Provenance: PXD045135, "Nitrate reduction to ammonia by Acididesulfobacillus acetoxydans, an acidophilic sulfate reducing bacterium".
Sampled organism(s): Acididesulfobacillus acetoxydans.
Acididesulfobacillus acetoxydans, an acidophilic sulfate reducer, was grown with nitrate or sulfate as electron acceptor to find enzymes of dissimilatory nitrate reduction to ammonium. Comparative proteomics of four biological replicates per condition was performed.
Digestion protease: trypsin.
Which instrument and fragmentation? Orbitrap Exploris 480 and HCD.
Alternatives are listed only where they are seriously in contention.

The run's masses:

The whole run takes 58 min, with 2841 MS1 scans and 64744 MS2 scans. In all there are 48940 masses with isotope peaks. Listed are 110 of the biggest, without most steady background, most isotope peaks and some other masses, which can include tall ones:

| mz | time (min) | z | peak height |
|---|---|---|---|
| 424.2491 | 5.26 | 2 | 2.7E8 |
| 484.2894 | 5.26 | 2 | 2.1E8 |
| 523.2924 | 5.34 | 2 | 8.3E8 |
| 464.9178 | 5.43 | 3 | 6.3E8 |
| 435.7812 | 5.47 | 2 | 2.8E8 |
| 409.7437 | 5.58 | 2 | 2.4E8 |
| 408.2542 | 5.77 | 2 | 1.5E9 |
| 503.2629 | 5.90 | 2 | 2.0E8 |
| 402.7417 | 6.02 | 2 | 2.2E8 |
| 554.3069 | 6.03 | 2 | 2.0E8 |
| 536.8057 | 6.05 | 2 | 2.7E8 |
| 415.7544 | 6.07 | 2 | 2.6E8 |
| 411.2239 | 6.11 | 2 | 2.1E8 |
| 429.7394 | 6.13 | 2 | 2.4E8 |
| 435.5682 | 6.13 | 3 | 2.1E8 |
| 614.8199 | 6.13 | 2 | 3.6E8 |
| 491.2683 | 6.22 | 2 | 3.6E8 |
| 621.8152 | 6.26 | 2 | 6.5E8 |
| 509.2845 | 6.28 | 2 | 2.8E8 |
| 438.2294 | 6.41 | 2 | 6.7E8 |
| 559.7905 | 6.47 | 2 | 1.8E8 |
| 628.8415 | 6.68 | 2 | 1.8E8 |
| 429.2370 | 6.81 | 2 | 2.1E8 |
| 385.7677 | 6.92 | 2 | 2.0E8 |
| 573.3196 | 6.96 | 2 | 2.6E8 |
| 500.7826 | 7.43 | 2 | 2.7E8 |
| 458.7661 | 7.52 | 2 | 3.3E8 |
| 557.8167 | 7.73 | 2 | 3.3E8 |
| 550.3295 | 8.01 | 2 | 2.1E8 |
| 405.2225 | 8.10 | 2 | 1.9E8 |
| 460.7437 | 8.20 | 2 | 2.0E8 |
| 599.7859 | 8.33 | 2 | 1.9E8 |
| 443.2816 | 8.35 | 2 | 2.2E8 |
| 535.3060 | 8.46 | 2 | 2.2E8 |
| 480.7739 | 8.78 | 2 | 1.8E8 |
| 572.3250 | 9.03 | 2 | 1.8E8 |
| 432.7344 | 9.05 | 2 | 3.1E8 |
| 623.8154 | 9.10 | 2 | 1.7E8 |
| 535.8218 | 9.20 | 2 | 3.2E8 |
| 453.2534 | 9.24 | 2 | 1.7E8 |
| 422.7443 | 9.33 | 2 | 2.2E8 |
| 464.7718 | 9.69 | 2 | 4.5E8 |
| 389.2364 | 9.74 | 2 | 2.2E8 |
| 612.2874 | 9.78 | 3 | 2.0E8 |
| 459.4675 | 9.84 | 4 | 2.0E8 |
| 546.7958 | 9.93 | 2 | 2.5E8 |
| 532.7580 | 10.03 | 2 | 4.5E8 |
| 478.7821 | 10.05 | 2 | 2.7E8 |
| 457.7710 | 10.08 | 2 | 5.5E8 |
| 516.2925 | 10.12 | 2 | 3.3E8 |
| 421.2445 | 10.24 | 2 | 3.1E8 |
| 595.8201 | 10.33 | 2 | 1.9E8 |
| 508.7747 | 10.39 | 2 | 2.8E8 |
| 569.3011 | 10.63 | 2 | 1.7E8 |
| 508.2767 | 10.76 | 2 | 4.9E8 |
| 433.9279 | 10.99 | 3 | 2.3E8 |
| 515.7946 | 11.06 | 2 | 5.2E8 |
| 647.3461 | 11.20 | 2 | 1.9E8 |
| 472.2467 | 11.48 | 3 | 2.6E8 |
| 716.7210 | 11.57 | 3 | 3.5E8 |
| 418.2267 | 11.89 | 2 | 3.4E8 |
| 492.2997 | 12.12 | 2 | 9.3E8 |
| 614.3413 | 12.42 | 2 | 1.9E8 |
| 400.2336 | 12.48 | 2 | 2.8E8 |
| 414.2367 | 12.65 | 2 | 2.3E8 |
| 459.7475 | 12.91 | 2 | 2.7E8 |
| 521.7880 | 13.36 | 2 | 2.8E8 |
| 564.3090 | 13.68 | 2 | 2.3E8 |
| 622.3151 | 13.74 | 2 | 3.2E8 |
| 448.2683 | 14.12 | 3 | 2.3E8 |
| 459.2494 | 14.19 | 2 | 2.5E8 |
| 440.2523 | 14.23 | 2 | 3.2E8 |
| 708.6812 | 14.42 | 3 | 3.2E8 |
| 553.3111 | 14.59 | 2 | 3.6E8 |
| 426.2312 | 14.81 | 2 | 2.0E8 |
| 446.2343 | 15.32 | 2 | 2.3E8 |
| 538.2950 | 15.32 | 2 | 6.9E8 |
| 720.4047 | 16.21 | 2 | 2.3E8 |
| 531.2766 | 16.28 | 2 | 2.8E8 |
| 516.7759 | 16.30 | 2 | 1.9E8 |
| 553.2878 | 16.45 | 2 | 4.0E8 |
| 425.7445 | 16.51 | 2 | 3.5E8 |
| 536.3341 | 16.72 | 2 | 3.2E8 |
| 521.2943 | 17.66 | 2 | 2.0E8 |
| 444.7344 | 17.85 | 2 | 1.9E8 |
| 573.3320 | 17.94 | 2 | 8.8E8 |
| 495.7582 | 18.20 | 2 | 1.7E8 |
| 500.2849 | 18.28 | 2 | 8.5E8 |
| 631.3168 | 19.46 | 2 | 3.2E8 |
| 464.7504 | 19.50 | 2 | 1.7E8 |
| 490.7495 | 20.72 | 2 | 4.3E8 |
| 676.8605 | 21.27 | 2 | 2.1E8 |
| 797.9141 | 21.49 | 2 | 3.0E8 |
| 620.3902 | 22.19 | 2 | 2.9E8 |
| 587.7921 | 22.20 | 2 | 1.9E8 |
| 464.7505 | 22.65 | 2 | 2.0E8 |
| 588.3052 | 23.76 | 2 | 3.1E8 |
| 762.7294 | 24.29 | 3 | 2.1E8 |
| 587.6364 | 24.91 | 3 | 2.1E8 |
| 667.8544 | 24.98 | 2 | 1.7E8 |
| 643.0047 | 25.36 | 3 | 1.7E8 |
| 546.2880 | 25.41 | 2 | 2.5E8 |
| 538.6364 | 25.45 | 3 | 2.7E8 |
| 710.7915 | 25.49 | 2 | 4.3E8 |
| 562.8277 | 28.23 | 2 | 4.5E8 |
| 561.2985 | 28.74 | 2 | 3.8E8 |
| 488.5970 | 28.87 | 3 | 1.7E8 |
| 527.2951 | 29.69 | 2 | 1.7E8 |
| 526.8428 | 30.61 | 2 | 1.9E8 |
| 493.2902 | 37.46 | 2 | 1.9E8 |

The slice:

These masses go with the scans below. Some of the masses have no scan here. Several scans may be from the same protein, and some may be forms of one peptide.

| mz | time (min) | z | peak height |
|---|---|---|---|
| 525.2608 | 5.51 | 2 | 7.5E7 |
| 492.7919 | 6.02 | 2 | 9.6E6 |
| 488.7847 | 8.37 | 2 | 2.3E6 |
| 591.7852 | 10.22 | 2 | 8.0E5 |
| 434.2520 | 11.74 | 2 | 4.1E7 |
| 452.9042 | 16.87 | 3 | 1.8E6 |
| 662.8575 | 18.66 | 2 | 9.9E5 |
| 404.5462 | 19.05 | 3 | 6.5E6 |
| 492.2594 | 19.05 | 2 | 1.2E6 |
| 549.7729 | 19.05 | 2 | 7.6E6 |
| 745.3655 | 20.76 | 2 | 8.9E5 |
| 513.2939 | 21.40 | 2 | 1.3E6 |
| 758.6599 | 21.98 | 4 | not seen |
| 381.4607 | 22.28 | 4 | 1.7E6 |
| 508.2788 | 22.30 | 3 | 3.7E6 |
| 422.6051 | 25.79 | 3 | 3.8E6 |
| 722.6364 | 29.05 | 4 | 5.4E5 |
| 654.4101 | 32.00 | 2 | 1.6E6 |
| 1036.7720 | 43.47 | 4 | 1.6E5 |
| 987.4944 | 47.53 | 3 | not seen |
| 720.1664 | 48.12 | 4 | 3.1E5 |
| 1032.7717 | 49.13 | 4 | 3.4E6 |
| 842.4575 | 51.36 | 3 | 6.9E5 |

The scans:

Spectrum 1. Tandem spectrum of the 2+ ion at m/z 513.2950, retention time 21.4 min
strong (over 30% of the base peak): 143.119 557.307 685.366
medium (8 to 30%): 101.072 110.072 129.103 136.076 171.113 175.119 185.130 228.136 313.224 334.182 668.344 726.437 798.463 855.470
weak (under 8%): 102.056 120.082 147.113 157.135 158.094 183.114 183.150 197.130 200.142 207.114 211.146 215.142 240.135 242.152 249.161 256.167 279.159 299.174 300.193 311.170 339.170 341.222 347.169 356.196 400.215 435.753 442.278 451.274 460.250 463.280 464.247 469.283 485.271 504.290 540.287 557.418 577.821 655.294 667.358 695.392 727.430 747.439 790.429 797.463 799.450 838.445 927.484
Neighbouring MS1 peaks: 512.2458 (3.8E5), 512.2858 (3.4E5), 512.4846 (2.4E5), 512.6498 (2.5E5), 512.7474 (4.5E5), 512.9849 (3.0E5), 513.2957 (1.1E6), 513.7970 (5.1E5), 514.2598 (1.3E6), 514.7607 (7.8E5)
Candidate: GLGLQPLGDR
Confidence: 0.99
Marked peaks:
ion	m/z
imm. Q	101.072
a2	143.119
y1-NH3	158.094
b2	171.113
y1	175.119
internal-PL-CO	183.150
a3	200.142
internal-PL	211.146
b3	228.136
internal-LQ	242.152
y5^2	279.159
internal-GLQ	299.174
a4	313.224
y6-H2O^2	334.182
b4	341.222
y3	347.169
b5-H2O	451.274
y4	460.250
b5	469.283
precursor-H2O^2	504.290
y5-NH3	540.287
y5	557.307
y6-H2O	667.358
y6-NH3	668.344
y6	685.366
y7	798.463
y8-NH3	838.445
y8	855.470

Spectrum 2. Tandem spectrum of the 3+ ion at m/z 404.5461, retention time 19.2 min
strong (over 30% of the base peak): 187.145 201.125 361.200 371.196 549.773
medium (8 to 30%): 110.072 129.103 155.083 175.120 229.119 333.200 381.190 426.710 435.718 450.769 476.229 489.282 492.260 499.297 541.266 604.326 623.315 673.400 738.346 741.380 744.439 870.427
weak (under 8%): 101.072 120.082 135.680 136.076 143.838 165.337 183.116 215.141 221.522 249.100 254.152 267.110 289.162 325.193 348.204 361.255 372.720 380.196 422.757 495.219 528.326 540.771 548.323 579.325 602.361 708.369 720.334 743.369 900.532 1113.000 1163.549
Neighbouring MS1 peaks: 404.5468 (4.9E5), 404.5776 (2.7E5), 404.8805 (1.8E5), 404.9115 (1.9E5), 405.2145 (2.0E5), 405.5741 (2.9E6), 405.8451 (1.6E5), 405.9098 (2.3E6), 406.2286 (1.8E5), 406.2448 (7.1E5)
Candidate: LDLEHKDWR
Confidence: 0.99
Marked peaks:
ion	m/z
imm. H	110.072
y1	175.120
a2	201.125
b2	229.119
internal-EH-H2O	249.100
internal-EH	267.110
y2	361.200
y5^2	371.196
internal-LEH	380.196
internal-HKD	381.190
y6-H2O^2	426.710
y6^2	435.718
y3	476.229
y7^2	492.260
y8-H2O^2	540.771
y8-NH3^2	541.266
y8^2	549.773
y4	604.326
y5	741.380
y6	870.427

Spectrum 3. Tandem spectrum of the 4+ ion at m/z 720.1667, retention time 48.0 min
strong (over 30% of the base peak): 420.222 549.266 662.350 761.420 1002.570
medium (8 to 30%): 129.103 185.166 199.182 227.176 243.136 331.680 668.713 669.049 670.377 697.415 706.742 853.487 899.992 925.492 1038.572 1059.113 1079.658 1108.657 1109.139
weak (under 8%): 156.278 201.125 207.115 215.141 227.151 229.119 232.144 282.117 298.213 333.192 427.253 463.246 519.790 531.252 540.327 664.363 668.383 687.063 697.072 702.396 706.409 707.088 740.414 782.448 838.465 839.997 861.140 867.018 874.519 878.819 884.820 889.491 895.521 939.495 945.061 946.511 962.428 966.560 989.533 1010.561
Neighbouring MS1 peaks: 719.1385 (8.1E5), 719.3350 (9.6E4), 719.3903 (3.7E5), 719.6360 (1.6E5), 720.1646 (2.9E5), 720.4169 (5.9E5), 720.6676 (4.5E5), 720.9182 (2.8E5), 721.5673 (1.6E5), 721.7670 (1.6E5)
Candidate: ILAEKDPAKLPWKELGVDIVIESTGR
Confidence: 0.99
Marked peaks:
ion	m/z
a2	199.182
internal-DI-CO	201.125
internal-EL-CO	215.141
b2	227.176
internal-DI	229.119
y2	232.144
internal-EL	243.136
b3	298.213
y6^2	331.680
y3	333.192
y4	420.222
b4	427.253
y5-H2O	531.252
b10^2	540.327
y5	549.266
y6	662.350
b18^3	668.713
b18^3 13C	669.049
b6	670.377
b19^3	706.409
b19^3 13C	706.742
y7	761.420
b8	838.465
b15^2	867.018
y8	874.519
b16^2	895.521
y16^2	899.992
b17^2	945.061
b9	966.560
y9	989.533
b18^2	1002.570
b19^2	1059.113
b10	1079.658
b20^2	1108.657

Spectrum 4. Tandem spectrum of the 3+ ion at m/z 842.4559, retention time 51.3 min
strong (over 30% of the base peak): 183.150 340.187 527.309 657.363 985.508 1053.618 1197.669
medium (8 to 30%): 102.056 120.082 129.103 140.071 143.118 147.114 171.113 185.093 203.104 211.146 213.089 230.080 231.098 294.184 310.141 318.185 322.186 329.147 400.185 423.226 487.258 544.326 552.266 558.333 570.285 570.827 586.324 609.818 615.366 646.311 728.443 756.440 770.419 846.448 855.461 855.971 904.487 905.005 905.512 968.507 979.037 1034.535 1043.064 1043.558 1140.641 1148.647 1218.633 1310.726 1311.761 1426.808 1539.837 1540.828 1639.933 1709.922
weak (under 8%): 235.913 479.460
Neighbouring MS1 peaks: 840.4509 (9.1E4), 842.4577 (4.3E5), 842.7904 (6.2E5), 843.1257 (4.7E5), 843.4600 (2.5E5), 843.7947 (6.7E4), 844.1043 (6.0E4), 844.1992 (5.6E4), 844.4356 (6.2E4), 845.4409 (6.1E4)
Candidate: ETPLEFVAVNDLGSPDLLAHLFK
Confidence: 0.99
Marked peaks:
ion	m/z
a1	102.056
imm. F	120.082
y1-H2O	129.103
internal-VA-CO	143.118
y1	147.114
internal-VA	171.113
internal-PL-CO	183.150
internal-SP	185.093
a2	203.104
internal-PL	211.146
b2-H2O	213.089
internal-ND	230.080
b2	231.098
y2	294.184
b3-H2O	310.141
internal-FVA	318.185
internal-LAH	322.186
internal-VND	329.147
internal-PLE	340.187
internal-AVND	400.185
b4-H2O	423.226
internal-PLEF	487.258
y9^2	527.309
y4	544.326
b5-H2O	552.266
b5	570.285
y10^2	570.827
internal-PLEFV	586.324
y5	615.366
internal-PLEFVA	657.363
y6	728.443
y14^2	770.419
y16-H2O^2	846.448
y16^2	855.461
y17^2	905.005
y17^2 13C	905.512
b9-H2O	968.507
y19-NH3^2	1034.535
y19^2	1043.064
y19^2 13C	1043.558
y9	1053.618
y10	1140.641
y11	1197.669
y14	1539.837
y14 13C	1540.828
y16	1709.922

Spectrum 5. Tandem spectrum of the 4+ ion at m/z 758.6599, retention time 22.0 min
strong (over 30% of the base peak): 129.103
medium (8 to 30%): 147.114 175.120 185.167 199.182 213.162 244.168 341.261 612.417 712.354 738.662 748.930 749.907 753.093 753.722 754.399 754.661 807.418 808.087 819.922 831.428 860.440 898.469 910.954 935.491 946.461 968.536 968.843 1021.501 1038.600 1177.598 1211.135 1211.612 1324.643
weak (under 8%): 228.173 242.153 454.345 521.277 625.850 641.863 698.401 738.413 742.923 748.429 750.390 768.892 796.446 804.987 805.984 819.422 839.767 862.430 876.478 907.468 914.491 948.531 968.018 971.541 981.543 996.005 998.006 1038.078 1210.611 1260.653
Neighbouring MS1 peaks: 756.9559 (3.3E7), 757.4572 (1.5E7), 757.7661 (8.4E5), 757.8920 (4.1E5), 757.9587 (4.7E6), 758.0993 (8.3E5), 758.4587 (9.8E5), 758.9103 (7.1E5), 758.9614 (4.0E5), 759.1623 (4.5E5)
Candidate: KVIISAPAKEEDITIVM[Oxidation]GVNEEKYNPK
Confidence: 0.99
Marked peaks:
ion	m/z
y1-H2O	129.103
y1	147.114
b2	228.173
y2	244.168
b3	341.261
b4	454.345
y4	521.277
b6	612.417
y12^2	712.354
b14^2	748.429
precursor-NH3^4	754.399
y13^2	768.892
b15-NH3^2	796.446
b15^2	804.987
y21^3	807.418
y14^2	819.422
y14^2 13C	819.922
y7	907.468
y25^3	935.491
y26^3	968.536
y17^2	998.006
y8	1021.501
y10	1177.598
y21^2	1210.611
y11	1324.643

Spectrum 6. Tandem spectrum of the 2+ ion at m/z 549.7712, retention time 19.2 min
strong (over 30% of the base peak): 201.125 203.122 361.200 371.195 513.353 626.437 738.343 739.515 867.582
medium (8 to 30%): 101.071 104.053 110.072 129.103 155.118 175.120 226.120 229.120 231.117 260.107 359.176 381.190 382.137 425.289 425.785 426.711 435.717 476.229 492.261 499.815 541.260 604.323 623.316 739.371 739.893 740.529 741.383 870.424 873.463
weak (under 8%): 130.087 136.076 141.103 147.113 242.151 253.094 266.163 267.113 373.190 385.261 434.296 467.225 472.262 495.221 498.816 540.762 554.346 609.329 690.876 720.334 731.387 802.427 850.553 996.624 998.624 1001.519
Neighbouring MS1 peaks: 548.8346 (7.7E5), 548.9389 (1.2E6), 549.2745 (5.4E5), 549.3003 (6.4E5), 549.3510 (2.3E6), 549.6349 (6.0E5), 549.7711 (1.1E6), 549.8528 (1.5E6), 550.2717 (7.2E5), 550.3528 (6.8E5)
Compared with scan 2, this peptide measures about 113.09 Da lighter. The two peak together, so the shorter may have broken off the longer in the ion source. Recurring here: that scan's y2, y3, y4, y5, y5^2, y6, y6^2 and y7^2.
Candidate: DLEHKDWR
Confidence: 0.99
Marked peaks:
ion	m/z
imm. H	110.072
y1	175.120
a2	201.125
b2	229.120
internal-HK	266.163
internal-EH	267.113
y2	361.200
y5^2	371.195
internal-HKD	381.190
y6-H2O^2	426.711
y6^2	435.717
a4	467.225
y3	476.229
y7^2	492.261
b4	495.221
precursor-H2O^2	540.762
precursor-NH3^2	541.260
y4	604.323
b5	623.316
b6-H2O	720.334
b6	738.343
y5	741.383
y6	870.424

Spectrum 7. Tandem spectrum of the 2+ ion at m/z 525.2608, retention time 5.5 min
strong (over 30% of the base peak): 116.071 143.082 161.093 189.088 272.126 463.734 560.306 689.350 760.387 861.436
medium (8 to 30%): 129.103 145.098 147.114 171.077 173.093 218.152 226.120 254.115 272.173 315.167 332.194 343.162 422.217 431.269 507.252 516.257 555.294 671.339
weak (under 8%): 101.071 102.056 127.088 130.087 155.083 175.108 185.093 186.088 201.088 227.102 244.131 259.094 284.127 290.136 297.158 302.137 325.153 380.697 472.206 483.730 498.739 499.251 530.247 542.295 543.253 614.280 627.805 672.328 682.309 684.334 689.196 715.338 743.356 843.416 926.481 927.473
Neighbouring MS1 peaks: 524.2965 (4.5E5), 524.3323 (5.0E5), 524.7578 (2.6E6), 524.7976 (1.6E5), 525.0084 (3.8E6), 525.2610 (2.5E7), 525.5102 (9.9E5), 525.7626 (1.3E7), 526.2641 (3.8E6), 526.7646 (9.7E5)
Candidate: STTAEEVNAK
Confidence: 0.99
Marked peaks:
ion	m/z
imm. E	102.056
y1-H2O	129.103
y1-NH3	130.087
internal-TA-CO	145.098
y1	147.114
internal-TA-H2O	155.083
a2	161.093
b2-H2O	171.077
internal-TA	173.093
internal-NA	186.088
b2	189.088
internal-AE	201.088
y2	218.152
internal-EE	259.094
b3-H2O	272.126
internal-TAE-H2O	284.127
b3	290.136
internal-TAE	302.137
y3-NH3	315.167
y3	332.194
b4-H2O	343.162
y7^2	380.697
y8-H2O^2	422.217
b5-H2O	472.206
precursor-H2O^2	516.257
y5-H2O	542.295
y5	560.306
y6-H2O	671.339
y6-NH3	672.328
y6	689.350
y7-NH3	743.356
y7	760.387
y8	861.436

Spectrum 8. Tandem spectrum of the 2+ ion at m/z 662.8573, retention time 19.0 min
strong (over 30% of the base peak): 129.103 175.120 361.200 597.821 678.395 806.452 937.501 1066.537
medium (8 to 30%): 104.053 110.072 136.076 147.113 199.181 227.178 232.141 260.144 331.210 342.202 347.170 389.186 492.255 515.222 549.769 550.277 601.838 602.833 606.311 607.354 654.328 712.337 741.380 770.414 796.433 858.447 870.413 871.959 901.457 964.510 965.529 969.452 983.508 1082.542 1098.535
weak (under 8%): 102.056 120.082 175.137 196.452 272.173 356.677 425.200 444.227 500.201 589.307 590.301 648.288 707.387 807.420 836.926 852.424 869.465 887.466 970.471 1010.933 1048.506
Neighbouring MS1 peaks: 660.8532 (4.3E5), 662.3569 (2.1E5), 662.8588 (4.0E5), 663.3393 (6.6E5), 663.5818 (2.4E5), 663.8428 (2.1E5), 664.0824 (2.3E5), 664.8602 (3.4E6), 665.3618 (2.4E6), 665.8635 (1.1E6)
Against scan 2, this peptide measures about 113.08 Da heavier. Shared peaks include scan 2's y1, y2, y5, y6, y7^2 and y8^2. Shifted by that mass: that scan's b2 to 342.202 (b3 here).
Candidate: ILDLEHKDWR
Confidence: 0.99
Marked peaks:
ion	m/z
imm. E	102.056
imm. H	110.072
y1	175.120
a2	199.181
b2	227.178
b3	342.202
y2	361.200
y7^2	492.255
y8^2	549.769
y9^2	606.311
y5	741.380
y6-H2O	852.424
y6	870.413
b8	964.510
y7	983.508
y8	1098.535
Likely also present: MKEMQAYIGVR (2+), giving b2 260.144, y3 331.210, b3 389.186, y5 607.354, b5 648.288, y6 678.395, y7 806.452, y9 1066.537

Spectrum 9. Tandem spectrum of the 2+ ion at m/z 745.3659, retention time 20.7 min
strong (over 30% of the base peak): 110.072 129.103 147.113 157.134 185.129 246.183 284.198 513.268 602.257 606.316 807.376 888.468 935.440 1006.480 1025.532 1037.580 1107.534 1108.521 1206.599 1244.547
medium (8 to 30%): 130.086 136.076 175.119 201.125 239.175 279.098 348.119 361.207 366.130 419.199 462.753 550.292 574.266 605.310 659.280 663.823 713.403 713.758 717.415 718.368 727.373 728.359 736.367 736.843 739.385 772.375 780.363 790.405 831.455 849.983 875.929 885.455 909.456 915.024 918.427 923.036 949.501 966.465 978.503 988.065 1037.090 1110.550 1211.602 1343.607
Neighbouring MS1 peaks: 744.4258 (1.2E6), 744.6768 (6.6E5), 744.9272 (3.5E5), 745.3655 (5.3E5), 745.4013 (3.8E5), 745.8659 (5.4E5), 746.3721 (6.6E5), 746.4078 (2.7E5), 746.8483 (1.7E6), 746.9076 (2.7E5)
Candidate: YDSVHGILEDDVK
Confidence: 0.99
Marked peaks:
ion	m/z
imm. H	110.072
y1-H2O	129.103
y1-NH3	130.086
imm. Y	136.076
y1	147.113
y2	246.183
b2	279.098
b3-H2O	348.119
y3	361.207
b3	366.130
y9^2	513.268
a5	574.266
b5	602.257
y11^2	606.316
b6	659.280
y12^2	663.823
y6	718.368
precursor-H2O^2	736.367
precursor-NH3^2	736.843
b7	772.375
y7	831.455
b8	885.455
y8	888.468
y9	1025.532
b11	1244.547
b12	1343.607
Likely also present: ALVVTAQSDETISR (2+), giving y1 175.119, b2 185.129, b3 284.198, y8 935.440, y9 1006.480, y10 1107.534, y11 1206.599

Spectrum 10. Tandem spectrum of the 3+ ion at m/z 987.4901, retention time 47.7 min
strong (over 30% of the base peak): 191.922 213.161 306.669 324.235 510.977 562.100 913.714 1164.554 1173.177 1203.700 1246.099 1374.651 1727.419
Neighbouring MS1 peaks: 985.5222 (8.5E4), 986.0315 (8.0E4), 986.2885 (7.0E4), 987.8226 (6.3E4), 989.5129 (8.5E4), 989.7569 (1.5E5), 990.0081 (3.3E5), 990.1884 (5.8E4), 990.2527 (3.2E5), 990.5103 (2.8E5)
Candidate: VLAWYDNEWGYSN[Deamidated]RVVDLAAYVAER
Confidence: 0.25
Also possible: VLAWYDN[Deamidated]EWGYSNRVVDLAAYVAER (0.25)
Same sequence; the site is what is uncertain.
Marked peaks, taking the likeliest candidate:
ion	m/z
b2	213.161
y20^2	1164.554
y21^2	1246.099
y23^2	1374.651

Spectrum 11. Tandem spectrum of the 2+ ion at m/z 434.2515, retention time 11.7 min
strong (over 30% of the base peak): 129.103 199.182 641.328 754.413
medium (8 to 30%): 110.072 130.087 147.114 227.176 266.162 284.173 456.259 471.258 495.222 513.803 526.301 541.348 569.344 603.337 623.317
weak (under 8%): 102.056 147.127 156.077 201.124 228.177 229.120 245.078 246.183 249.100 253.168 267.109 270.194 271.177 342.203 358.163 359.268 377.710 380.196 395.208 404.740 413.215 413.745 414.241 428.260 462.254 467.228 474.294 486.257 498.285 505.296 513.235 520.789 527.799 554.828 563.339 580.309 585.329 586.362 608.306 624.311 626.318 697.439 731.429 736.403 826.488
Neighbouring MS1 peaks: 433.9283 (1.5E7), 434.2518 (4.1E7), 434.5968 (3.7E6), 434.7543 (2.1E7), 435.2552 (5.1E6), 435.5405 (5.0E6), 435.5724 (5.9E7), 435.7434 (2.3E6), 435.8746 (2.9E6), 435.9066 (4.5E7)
Relative to scan 8, the neutral mass is about 457.21 Da lighter. Recurring here: that scan's b2 and b3. Shifted by that mass, divided by the ion's charge: scan 8's y5 to 284.173 (y2 here), y7 to 526.301 (y4 here), y8 to 641.328 (y5 here), y9^2 to 377.710 (y6^2 here).
Candidate: ILDLEHK
Confidence: 0.99
Marked peaks:
ion	m/z
imm. E	102.056
imm. H	110.072
y1-H2O	129.103
y1-NH3	130.087
y1	147.114
a2	199.182
internal-LD-CO	201.124
b2	227.176
internal-LD	229.120
internal-EH-H2O	249.100
y2-H2O	266.162
internal-EH	267.109
y2	284.173
b3	342.203
internal-DLE	358.163
y6^2	377.710
internal-LEH	380.196
y3-H2O	395.208
y3	413.215
internal-DLEH	495.222
y4	526.301
y5-H2O	623.317
y5	641.328
y6-H2O	736.403
y6	754.413
Likely also present: IREGLKEDIVK (3+), giving y2 246.183, b2 270.194, y3 359.268, b4 456.259, y4 474.294, b5 569.344, y5 603.337, b6 697.439, y6 731.429

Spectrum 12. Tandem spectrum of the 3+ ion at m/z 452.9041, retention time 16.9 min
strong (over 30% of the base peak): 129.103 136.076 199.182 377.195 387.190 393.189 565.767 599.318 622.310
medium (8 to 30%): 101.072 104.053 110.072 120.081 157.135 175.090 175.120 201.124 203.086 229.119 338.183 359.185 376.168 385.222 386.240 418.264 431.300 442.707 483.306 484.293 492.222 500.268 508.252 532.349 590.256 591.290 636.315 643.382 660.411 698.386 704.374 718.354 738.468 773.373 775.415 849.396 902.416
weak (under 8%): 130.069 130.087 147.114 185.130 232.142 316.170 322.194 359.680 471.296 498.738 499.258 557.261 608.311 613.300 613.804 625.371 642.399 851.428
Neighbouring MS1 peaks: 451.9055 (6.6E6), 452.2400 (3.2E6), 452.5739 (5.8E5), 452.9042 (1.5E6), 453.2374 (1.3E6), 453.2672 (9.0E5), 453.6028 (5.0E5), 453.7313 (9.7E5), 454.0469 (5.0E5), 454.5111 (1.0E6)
Compared with scan 8, the neutral mass is about 31.99 Da heavier. The peaks in common include scan 8's y1. Shifted by that mass, divided by the ion's charge: scan 8's y2 to 393.189, y5 to 773.373, y6 to 902.416, y7^2 to 508.252, y8^2 to 565.767.
Candidate: ILDLEHKDW[Dioxidation]R
Confidence: 0.90
Marked peaks:
ion	m/z
imm. H	110.072
y1	175.120
a2	199.182
y2-NH3	376.168
y5^2	387.190
y2	393.189
y6-H2O^2	442.707
y7^2	508.252
y8^2	565.767
y9-H2O^2	613.300
y9-H2O^2 13C	613.804
y9^2	622.310
y4	636.315
y5	773.373
y6	902.416

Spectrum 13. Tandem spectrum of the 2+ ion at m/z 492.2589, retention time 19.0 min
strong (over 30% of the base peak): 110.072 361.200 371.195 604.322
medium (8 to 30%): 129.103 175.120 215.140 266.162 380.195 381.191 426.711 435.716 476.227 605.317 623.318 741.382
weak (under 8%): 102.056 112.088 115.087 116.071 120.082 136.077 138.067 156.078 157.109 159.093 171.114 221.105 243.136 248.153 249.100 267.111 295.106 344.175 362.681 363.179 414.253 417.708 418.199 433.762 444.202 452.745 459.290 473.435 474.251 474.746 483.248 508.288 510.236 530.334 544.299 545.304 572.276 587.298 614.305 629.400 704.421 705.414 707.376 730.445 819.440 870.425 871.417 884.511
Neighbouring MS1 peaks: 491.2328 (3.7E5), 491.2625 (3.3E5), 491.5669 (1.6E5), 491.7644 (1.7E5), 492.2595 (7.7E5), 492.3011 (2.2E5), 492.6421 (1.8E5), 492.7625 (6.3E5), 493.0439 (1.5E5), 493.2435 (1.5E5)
Against scan 6, this peptide measures about 115.02 Da lighter. The two peak together, so the shorter may have broken off the longer in the ion source. The peaks in common include scan 6's y1, y2, y3, y4, y5, y5^2, y6 and y6^2. Moved by the same mass: that scan's b4 to 380.195 (b3 here), b5 to 508.288 (b4 here), b6 to 623.318 (b5 here).
Candidate: LEHKDWR
Confidence: 0.99
Marked peaks:
ion	m/z
imm. E	102.056
imm. H	110.072
imm. R-NH3	112.088
y1-H2O	157.109
imm. W	159.093
y1	175.120
a2	215.140
b2	243.136
internal-EH-H2O	249.100
internal-HK	266.162
internal-EH	267.111
y2-NH3	344.175
y2	361.200
y5-NH3^2	362.681
y5^2	371.195
b3	380.195
internal-HKD	381.191
y6-H2O^2	426.711
y6^2	435.716
y3	476.227
b4	508.288
internal-EHKD	510.236
y4-NH3	587.298
y4	604.322
b5	623.318
y5	741.382
y6	870.425

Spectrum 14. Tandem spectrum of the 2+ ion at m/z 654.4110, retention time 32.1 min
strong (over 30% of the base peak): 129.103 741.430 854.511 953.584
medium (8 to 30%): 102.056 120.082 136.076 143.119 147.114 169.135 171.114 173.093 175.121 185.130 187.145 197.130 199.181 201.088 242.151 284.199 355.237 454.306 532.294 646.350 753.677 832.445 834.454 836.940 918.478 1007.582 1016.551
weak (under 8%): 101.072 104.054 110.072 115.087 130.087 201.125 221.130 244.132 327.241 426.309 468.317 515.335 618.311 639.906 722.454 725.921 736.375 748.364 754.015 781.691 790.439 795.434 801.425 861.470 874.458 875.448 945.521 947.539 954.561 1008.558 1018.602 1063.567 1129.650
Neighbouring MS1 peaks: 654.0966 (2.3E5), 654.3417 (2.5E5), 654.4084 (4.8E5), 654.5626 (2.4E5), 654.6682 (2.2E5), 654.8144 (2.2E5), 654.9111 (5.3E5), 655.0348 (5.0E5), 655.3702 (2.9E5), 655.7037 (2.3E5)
Candidate: AVALVLPELK[Acetyl]GR
Confidence: 0.99
Marked peaks:
ion	m/z
imm. E	102.056
a2	143.119
b2	171.114
y1	175.121
b3	242.151
internal-VAL	284.199
a4	327.241
b4	355.237
a5	426.309
b5	454.306
y4	515.335
y6	741.430
y7	854.511
y8	953.584
Likely also present: AALQEHALLALEDKVWR (3+), giving b8 834.454, y7 945.521, b9 947.539, y9 1129.650

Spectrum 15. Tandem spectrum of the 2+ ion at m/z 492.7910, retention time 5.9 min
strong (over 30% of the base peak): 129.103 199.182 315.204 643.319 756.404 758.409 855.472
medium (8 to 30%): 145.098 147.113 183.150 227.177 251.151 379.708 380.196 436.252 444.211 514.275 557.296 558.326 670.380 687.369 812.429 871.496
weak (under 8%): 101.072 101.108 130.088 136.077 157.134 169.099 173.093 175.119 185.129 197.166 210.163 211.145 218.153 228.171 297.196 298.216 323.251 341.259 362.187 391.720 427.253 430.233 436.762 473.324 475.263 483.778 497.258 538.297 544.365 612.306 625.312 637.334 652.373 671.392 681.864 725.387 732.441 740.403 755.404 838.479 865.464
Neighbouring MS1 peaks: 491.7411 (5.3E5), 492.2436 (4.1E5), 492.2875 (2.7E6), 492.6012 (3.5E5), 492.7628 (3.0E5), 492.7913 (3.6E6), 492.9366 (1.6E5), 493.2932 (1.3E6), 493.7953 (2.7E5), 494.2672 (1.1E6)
Against scan 3, the neutral mass is about 1893.07 Da lighter. Recurring here: scan 3's b2, b3, b4, b6 and b8.
Candidate: ILAEKDPAK
Confidence: 0.99
Marked peaks:
ion	m/z
imm. K	101.108
y1-H2O	129.103
y1-NH3	130.088
y1	147.113
internal-LA-CO	157.134
internal-PA	169.099
internal-LA	185.129
a2	199.182
y2	218.153
b2	227.177
y3-H2O	297.196
b3	298.216
y3	315.204
y7^2	379.708
b4	427.253
y4	430.233
y8^2	436.252
internal-AEKD	444.211
precursor-H2O^2	483.778
y5	558.326
b6-H2O	652.373
b6	670.380
y6	687.369
y7-H2O	740.403
y7	758.409
b8	838.479
y8	871.496

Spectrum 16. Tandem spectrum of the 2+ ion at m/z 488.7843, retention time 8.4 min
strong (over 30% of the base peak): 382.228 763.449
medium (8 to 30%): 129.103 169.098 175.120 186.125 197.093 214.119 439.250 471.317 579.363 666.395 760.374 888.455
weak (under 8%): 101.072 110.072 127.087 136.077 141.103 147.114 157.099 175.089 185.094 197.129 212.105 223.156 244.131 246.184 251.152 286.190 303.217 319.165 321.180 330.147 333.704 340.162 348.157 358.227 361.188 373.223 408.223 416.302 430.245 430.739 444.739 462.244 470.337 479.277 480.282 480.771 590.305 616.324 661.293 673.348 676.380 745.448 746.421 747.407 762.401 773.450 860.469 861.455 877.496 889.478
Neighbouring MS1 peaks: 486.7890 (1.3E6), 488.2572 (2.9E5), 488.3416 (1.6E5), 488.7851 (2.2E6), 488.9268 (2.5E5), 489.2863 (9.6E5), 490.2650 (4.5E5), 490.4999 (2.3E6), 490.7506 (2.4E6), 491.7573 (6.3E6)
Candidate: VNPSYLKR
Confidence: 0.99
Marked peaks:
ion	m/z
imm. Y	136.077
internal-PS-CO	157.099
y1	175.120
internal-PS	185.094
a2	186.125
b2-NH3	197.093
internal-NP	212.105
b2	214.119
y2-NH3	286.190
y2	303.217
internal-PSY-H2O	330.147
y5^2	333.704
internal-PSY	348.157
y6-H2O^2	373.223
y6^2	382.228
y3	416.302
y7-H2O^2	430.245
y7-NH3^2	430.739
y7^2	439.250
y4	579.363
y5	666.395
y6-NH3	746.421
y6	763.449
y7-NH3	860.469
y7	877.496

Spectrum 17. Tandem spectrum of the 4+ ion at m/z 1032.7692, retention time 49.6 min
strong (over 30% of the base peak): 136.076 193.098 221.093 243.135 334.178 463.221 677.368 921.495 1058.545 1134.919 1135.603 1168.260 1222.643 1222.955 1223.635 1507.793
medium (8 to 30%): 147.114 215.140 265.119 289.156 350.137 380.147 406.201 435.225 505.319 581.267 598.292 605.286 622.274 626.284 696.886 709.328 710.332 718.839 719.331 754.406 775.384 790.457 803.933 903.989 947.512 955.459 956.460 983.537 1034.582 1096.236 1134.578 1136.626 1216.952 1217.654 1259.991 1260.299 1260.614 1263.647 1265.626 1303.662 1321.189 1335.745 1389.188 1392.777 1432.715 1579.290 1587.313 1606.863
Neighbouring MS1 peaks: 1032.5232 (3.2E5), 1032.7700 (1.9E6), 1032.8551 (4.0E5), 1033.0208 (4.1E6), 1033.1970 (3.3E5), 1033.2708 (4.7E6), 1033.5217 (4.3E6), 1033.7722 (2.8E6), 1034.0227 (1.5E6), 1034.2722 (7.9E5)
Candidate: GYLEYTDLPLVSHDFNGNQASSIVDGLSTIMLGDKMVK
Confidence: 0.99
Marked peaks:
ion	m/z
imm. Y	136.076
y1	147.114
a2	193.098
internal-TI	215.140
b2	221.093
internal-LE	243.135
internal-YT	265.119
b3	334.178
internal-YTD	380.147
internal-YLE	406.201
a4	435.225
b4	463.221
y4	505.319
a5	598.292
b5	626.284
y6	677.368
y13^2	696.886
b6-H2O	709.328
y14^2	754.406
y7	790.457
y15^2	803.933
y17^2	903.989
y8	921.495
y18^2	947.512
b8	955.459
b8 13C	956.460
y9	1034.582
y30^3	1058.545
y31^3	1096.236
y32^3	1134.578
y32^3 13C	1134.919
y33^3	1168.260
y11	1222.643
y35^3	1265.626
y12	1335.745
y26^2	1389.188
y13	1392.777
y27^2	1432.715
y14	1507.793
y30^2	1587.313
y15	1606.863

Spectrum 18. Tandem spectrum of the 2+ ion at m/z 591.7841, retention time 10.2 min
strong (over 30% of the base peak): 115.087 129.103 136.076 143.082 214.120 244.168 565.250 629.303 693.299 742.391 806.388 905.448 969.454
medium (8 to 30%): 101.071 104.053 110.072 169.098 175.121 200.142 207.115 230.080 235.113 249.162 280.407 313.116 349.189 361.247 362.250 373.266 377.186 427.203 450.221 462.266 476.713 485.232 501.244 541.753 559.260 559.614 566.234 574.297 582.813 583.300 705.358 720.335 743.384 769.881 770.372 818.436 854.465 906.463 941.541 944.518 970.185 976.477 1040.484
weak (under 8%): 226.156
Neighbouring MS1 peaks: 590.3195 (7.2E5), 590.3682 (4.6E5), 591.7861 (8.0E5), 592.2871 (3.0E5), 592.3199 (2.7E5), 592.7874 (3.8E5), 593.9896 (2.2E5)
Candidate: AAAYLQDQM[Oxidation]R
Confidence: 0.99
Marked peaks:
ion	m/z
imm. Q	101.071
imm. M	104.053
a2	115.087
imm. Y	136.076
b2	143.082
y1	175.121
b3	214.120
a4	349.189
b4	377.186
y3	450.221
y7-NH3^2	476.713
y7^2	485.232
y4-CH4SO	501.244
y4	565.250
y5-CH4SO	629.303
y5	693.299
y6-CH4SO	742.391
y6	806.388
y7	969.454
y8	1040.484

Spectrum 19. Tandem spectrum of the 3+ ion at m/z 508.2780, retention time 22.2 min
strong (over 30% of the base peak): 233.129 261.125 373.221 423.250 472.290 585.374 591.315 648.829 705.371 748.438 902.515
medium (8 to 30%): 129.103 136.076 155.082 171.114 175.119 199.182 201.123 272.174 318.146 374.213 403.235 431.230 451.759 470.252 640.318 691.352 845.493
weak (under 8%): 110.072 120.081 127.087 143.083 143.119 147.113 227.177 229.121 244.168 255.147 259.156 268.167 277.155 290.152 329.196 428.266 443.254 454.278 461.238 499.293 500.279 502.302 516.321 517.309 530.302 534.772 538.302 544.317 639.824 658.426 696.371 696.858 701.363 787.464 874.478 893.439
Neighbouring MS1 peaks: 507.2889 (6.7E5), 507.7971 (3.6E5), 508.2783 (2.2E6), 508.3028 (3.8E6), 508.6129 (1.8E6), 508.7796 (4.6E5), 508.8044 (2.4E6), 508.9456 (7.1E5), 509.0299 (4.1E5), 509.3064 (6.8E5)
Against scan 8, this peptide measures about 198.11 Da heavier. Shared peaks include that scan's b2 and y1. Moved by the same mass, divided by the ion's charge: that scan's y7^2 to 591.315 (y8^2 here), y8^2 to 648.829 (y9^2 here), y9^2 to 705.371 (y10^2 here).
Candidate: ILDLEHK[Acetyl]DWRR
Confidence: 0.98
Marked peaks:
ion	m/z
imm. H	110.072
imm. K(ac)	143.119
y1	175.119
a2	199.182
b2	227.177
y3^2	259.156
y6^2	470.252
y3-H2O	499.293
y3-NH3	500.279
y7^2	534.772
y8^2	591.315
y9-H2O^2	639.824
y9-NH3^2	640.318
y9^2	648.829
y10-H2O^2	696.371
y10-NH3^2	696.858
y10^2	705.371
b7-NH3	874.478
Likely also present: LGPYLVTPR (2+), giving b2 171.114, b3 268.167, y2 272.174, y3 373.221, b4 431.230, y4 472.290, b5 544.317, y5 585.374, y6 748.438, y7 845.493, y8 902.515

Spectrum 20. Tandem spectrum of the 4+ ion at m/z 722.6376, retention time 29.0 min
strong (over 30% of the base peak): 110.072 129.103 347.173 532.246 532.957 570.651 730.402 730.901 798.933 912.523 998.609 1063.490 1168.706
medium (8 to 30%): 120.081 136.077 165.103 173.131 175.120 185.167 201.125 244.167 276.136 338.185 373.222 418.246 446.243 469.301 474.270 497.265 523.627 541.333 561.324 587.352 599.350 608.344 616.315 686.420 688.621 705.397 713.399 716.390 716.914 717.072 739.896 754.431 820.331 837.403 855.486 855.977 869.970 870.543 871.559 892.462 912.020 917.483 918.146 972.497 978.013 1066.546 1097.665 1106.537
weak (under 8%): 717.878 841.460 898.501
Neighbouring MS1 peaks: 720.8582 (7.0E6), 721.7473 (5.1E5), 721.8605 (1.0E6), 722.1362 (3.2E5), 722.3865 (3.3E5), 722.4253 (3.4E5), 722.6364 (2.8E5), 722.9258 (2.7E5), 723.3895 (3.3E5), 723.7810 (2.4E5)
Candidate: VIISAPAKEEDITIVMGVNEEKYNPK
Confidence: 0.60
Marked peaks:
ion	m/z
y1-H2O	129.103
imm. Y	136.077
a2	185.167
y2	244.167
b16^2	855.977
y24^3	892.462
Likely also present: FQAVQALVLTPTR (2+), giving y1 175.120, b2 276.136, b3 347.173, y3 373.222, b4 446.243, y4 474.270, y5 587.352, y6 686.420, y8 870.543, y10 1097.665, y11 1168.706

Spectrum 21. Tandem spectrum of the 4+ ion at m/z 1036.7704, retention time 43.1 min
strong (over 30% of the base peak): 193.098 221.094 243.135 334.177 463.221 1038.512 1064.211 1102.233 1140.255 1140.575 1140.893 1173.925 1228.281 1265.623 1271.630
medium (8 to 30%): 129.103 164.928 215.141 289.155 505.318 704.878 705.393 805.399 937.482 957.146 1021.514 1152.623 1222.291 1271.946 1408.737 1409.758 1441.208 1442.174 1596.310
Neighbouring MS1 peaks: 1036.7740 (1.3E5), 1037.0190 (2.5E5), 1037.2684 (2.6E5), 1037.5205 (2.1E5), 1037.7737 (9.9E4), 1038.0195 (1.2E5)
Compared with scan 17, the neutral mass is about 16.00 Da heavier. Shared peaks include scan 17's b2, b3, b4 and y4. Moved by the same mass, divided by the ion's charge: that scan's y8 to 937.482, y13^2 to 704.878.
Candidate: GYLEYTDLPLVSHDFNGNQASSIVDGLSTIM[Oxidation]LGDKMVK
Confidence: 0.55
Marked peaks:
ion	m/z
y1-H2O	129.103
a2	193.098
b2	221.094
b3	334.177
b4	463.221
y4	505.318
y13^2	704.878
y8	937.482
y22^2	1140.575
y13	1408.737

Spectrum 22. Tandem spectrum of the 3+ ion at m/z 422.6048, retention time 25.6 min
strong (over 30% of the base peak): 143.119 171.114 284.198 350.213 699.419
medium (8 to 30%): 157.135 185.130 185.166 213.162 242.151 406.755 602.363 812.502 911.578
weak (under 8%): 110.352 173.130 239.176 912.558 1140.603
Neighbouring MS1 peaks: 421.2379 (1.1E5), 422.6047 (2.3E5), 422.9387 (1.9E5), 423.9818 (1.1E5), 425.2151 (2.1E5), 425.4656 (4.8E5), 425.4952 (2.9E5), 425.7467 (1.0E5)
Compared with scan 14, this peptide measures about 42.01 Da lighter. Recurring here: scan 14's b2 and b3. Shifted by that mass: that scan's y6 to 699.419, y7 to 812.502, y8 to 911.578.
Candidate: AVALVLPELKGR
Confidence: 0.99
Marked peaks:
ion	m/z
a2	143.119
internal-AL-CO	157.135
b2	171.114
internal-AL	185.130
internal-LV-CO	185.166
internal-LV	213.162
b3	242.151
internal-VAL	284.198
y6^2	350.213
y7^2	406.755
y5	602.363
y6	699.419
y7	812.502
y8	911.578

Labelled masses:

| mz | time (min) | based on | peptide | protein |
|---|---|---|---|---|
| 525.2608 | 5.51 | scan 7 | STTAEEVNAK | Glyceraldehyde-3-phosphate dehydrogenase (A0A8S0X5T8) |
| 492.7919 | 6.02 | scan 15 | ILAEKDPAK | Glyceraldehyde-3-phosphate dehydrogenase (A0A8S0X5T8) |
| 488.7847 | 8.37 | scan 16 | VNPSYLKR | Peptidase M28 (A0A8S0WDR2) |
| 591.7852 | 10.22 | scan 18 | AAAYLQDQM[Oxidation]R | Peptidase M28 (A0A8S0WDR2) |
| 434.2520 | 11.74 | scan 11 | ILDLEHK | Glyceraldehyde-3-phosphate dehydrogenase (A0A8S0X5T8) |
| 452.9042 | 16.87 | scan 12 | ILDLEHKDW[Dioxidation]R | Glyceraldehyde-3-phosphate dehydrogenase (A0A8S0X5T8) |
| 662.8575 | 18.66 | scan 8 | ILDLEHKDWR | Glyceraldehyde-3-phosphate dehydrogenase (A0A8S0X5T8) |
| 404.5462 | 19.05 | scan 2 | LDLEHKDWR | Glyceraldehyde-3-phosphate dehydrogenase (A0A8S0X5T8) |
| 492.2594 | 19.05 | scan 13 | LEHKDWR | Glyceraldehyde-3-phosphate dehydrogenase (A0A8S0X5T8) |
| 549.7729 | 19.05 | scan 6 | DLEHKDWR | Glyceraldehyde-3-phosphate dehydrogenase (A0A8S0X5T8) |
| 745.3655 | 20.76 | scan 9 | YDSVHGILEDDVK | Glyceraldehyde-3-phosphate dehydrogenase (A0A8S0X5T8) |
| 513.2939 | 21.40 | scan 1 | GLGLQPLGDR | Peptidase M28 (A0A8S0WDR2) |
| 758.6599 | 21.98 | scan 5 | KVIISAPAKEEDITIVM[Oxidation]GVNEEKYNPK | Glyceraldehyde-3-phosphate dehydrogenase (A0A8S0X5T8) |
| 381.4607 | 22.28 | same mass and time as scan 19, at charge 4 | ILDLEHK[Acetyl]DWRR | Glyceraldehyde-3-phosphate dehydrogenase (A0A8S0X5T8) |
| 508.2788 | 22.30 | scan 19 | ILDLEHK[Acetyl]DWRR | Glyceraldehyde-3-phosphate dehydrogenase (A0A8S0X5T8) |
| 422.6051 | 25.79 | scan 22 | AVALVLPELKGR | Glyceraldehyde-3-phosphate dehydrogenase (A0A8S0X5T8) |
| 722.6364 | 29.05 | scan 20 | VIISAPAKEEDITIVMGVNEEKYNPK (uncertain) | Glyceraldehyde-3-phosphate dehydrogenase (A0A8S0X5T8), if the peptide is right |
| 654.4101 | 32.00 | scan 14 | AVALVLPELK[Acetyl]GR | Glyceraldehyde-3-phosphate dehydrogenase (A0A8S0X5T8) |
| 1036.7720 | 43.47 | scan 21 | GYLEYTDLPLVSHDFNGNQASSIVDGLSTIM[Oxidation]LGDKMVK (uncertain) | Glyceraldehyde-3-phosphate dehydrogenase (A0A8S0X5T8), if the peptide is right |
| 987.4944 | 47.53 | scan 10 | VLAWYDNEWGYSN[Deamidated]RVVDLAAYVAER (only a guess) | Glyceraldehyde-3-phosphate dehydrogenase (A0A8S0X5T8), if the peptide is right |
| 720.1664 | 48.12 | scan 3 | ILAEKDPAKLPWKELGVDIVIESTGR | Glyceraldehyde-3-phosphate dehydrogenase (A0A8S0X5T8) |
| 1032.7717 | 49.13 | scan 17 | GYLEYTDLPLVSHDFNGNQASSIVDGLSTIMLGDKMVK | Glyceraldehyde-3-phosphate dehydrogenase (A0A8S0X5T8) |
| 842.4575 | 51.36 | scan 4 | ETPLEFVAVNDLGSPDLLAHLFK | Glyceraldehyde-3-phosphate dehydrogenase (A0A8S0X5T8) |

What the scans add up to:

- Scans 1, 16 and 18: 3 peptides of Peptidase M28 (DEACI_0095, A0A8S0WDR2). These scans cover residues 66-73 and 100-119 of its 363 residues.
- Scans 2, 3, 4, 5, 6, 7, 8, 9, 11, 12, 13, 14, 15, 17, 19 and 22: 14 peptides of Glyceraldehyde-3-phosphate dehydrogenase (DEACI_2591, A0A8S0X5T8). These scans cover residues 25-60, 75-100, 117-143, 188-198, 216-227, 252-261 and 272-309 of its 336 residues. Scans 10, 20 and 21 may belong here too.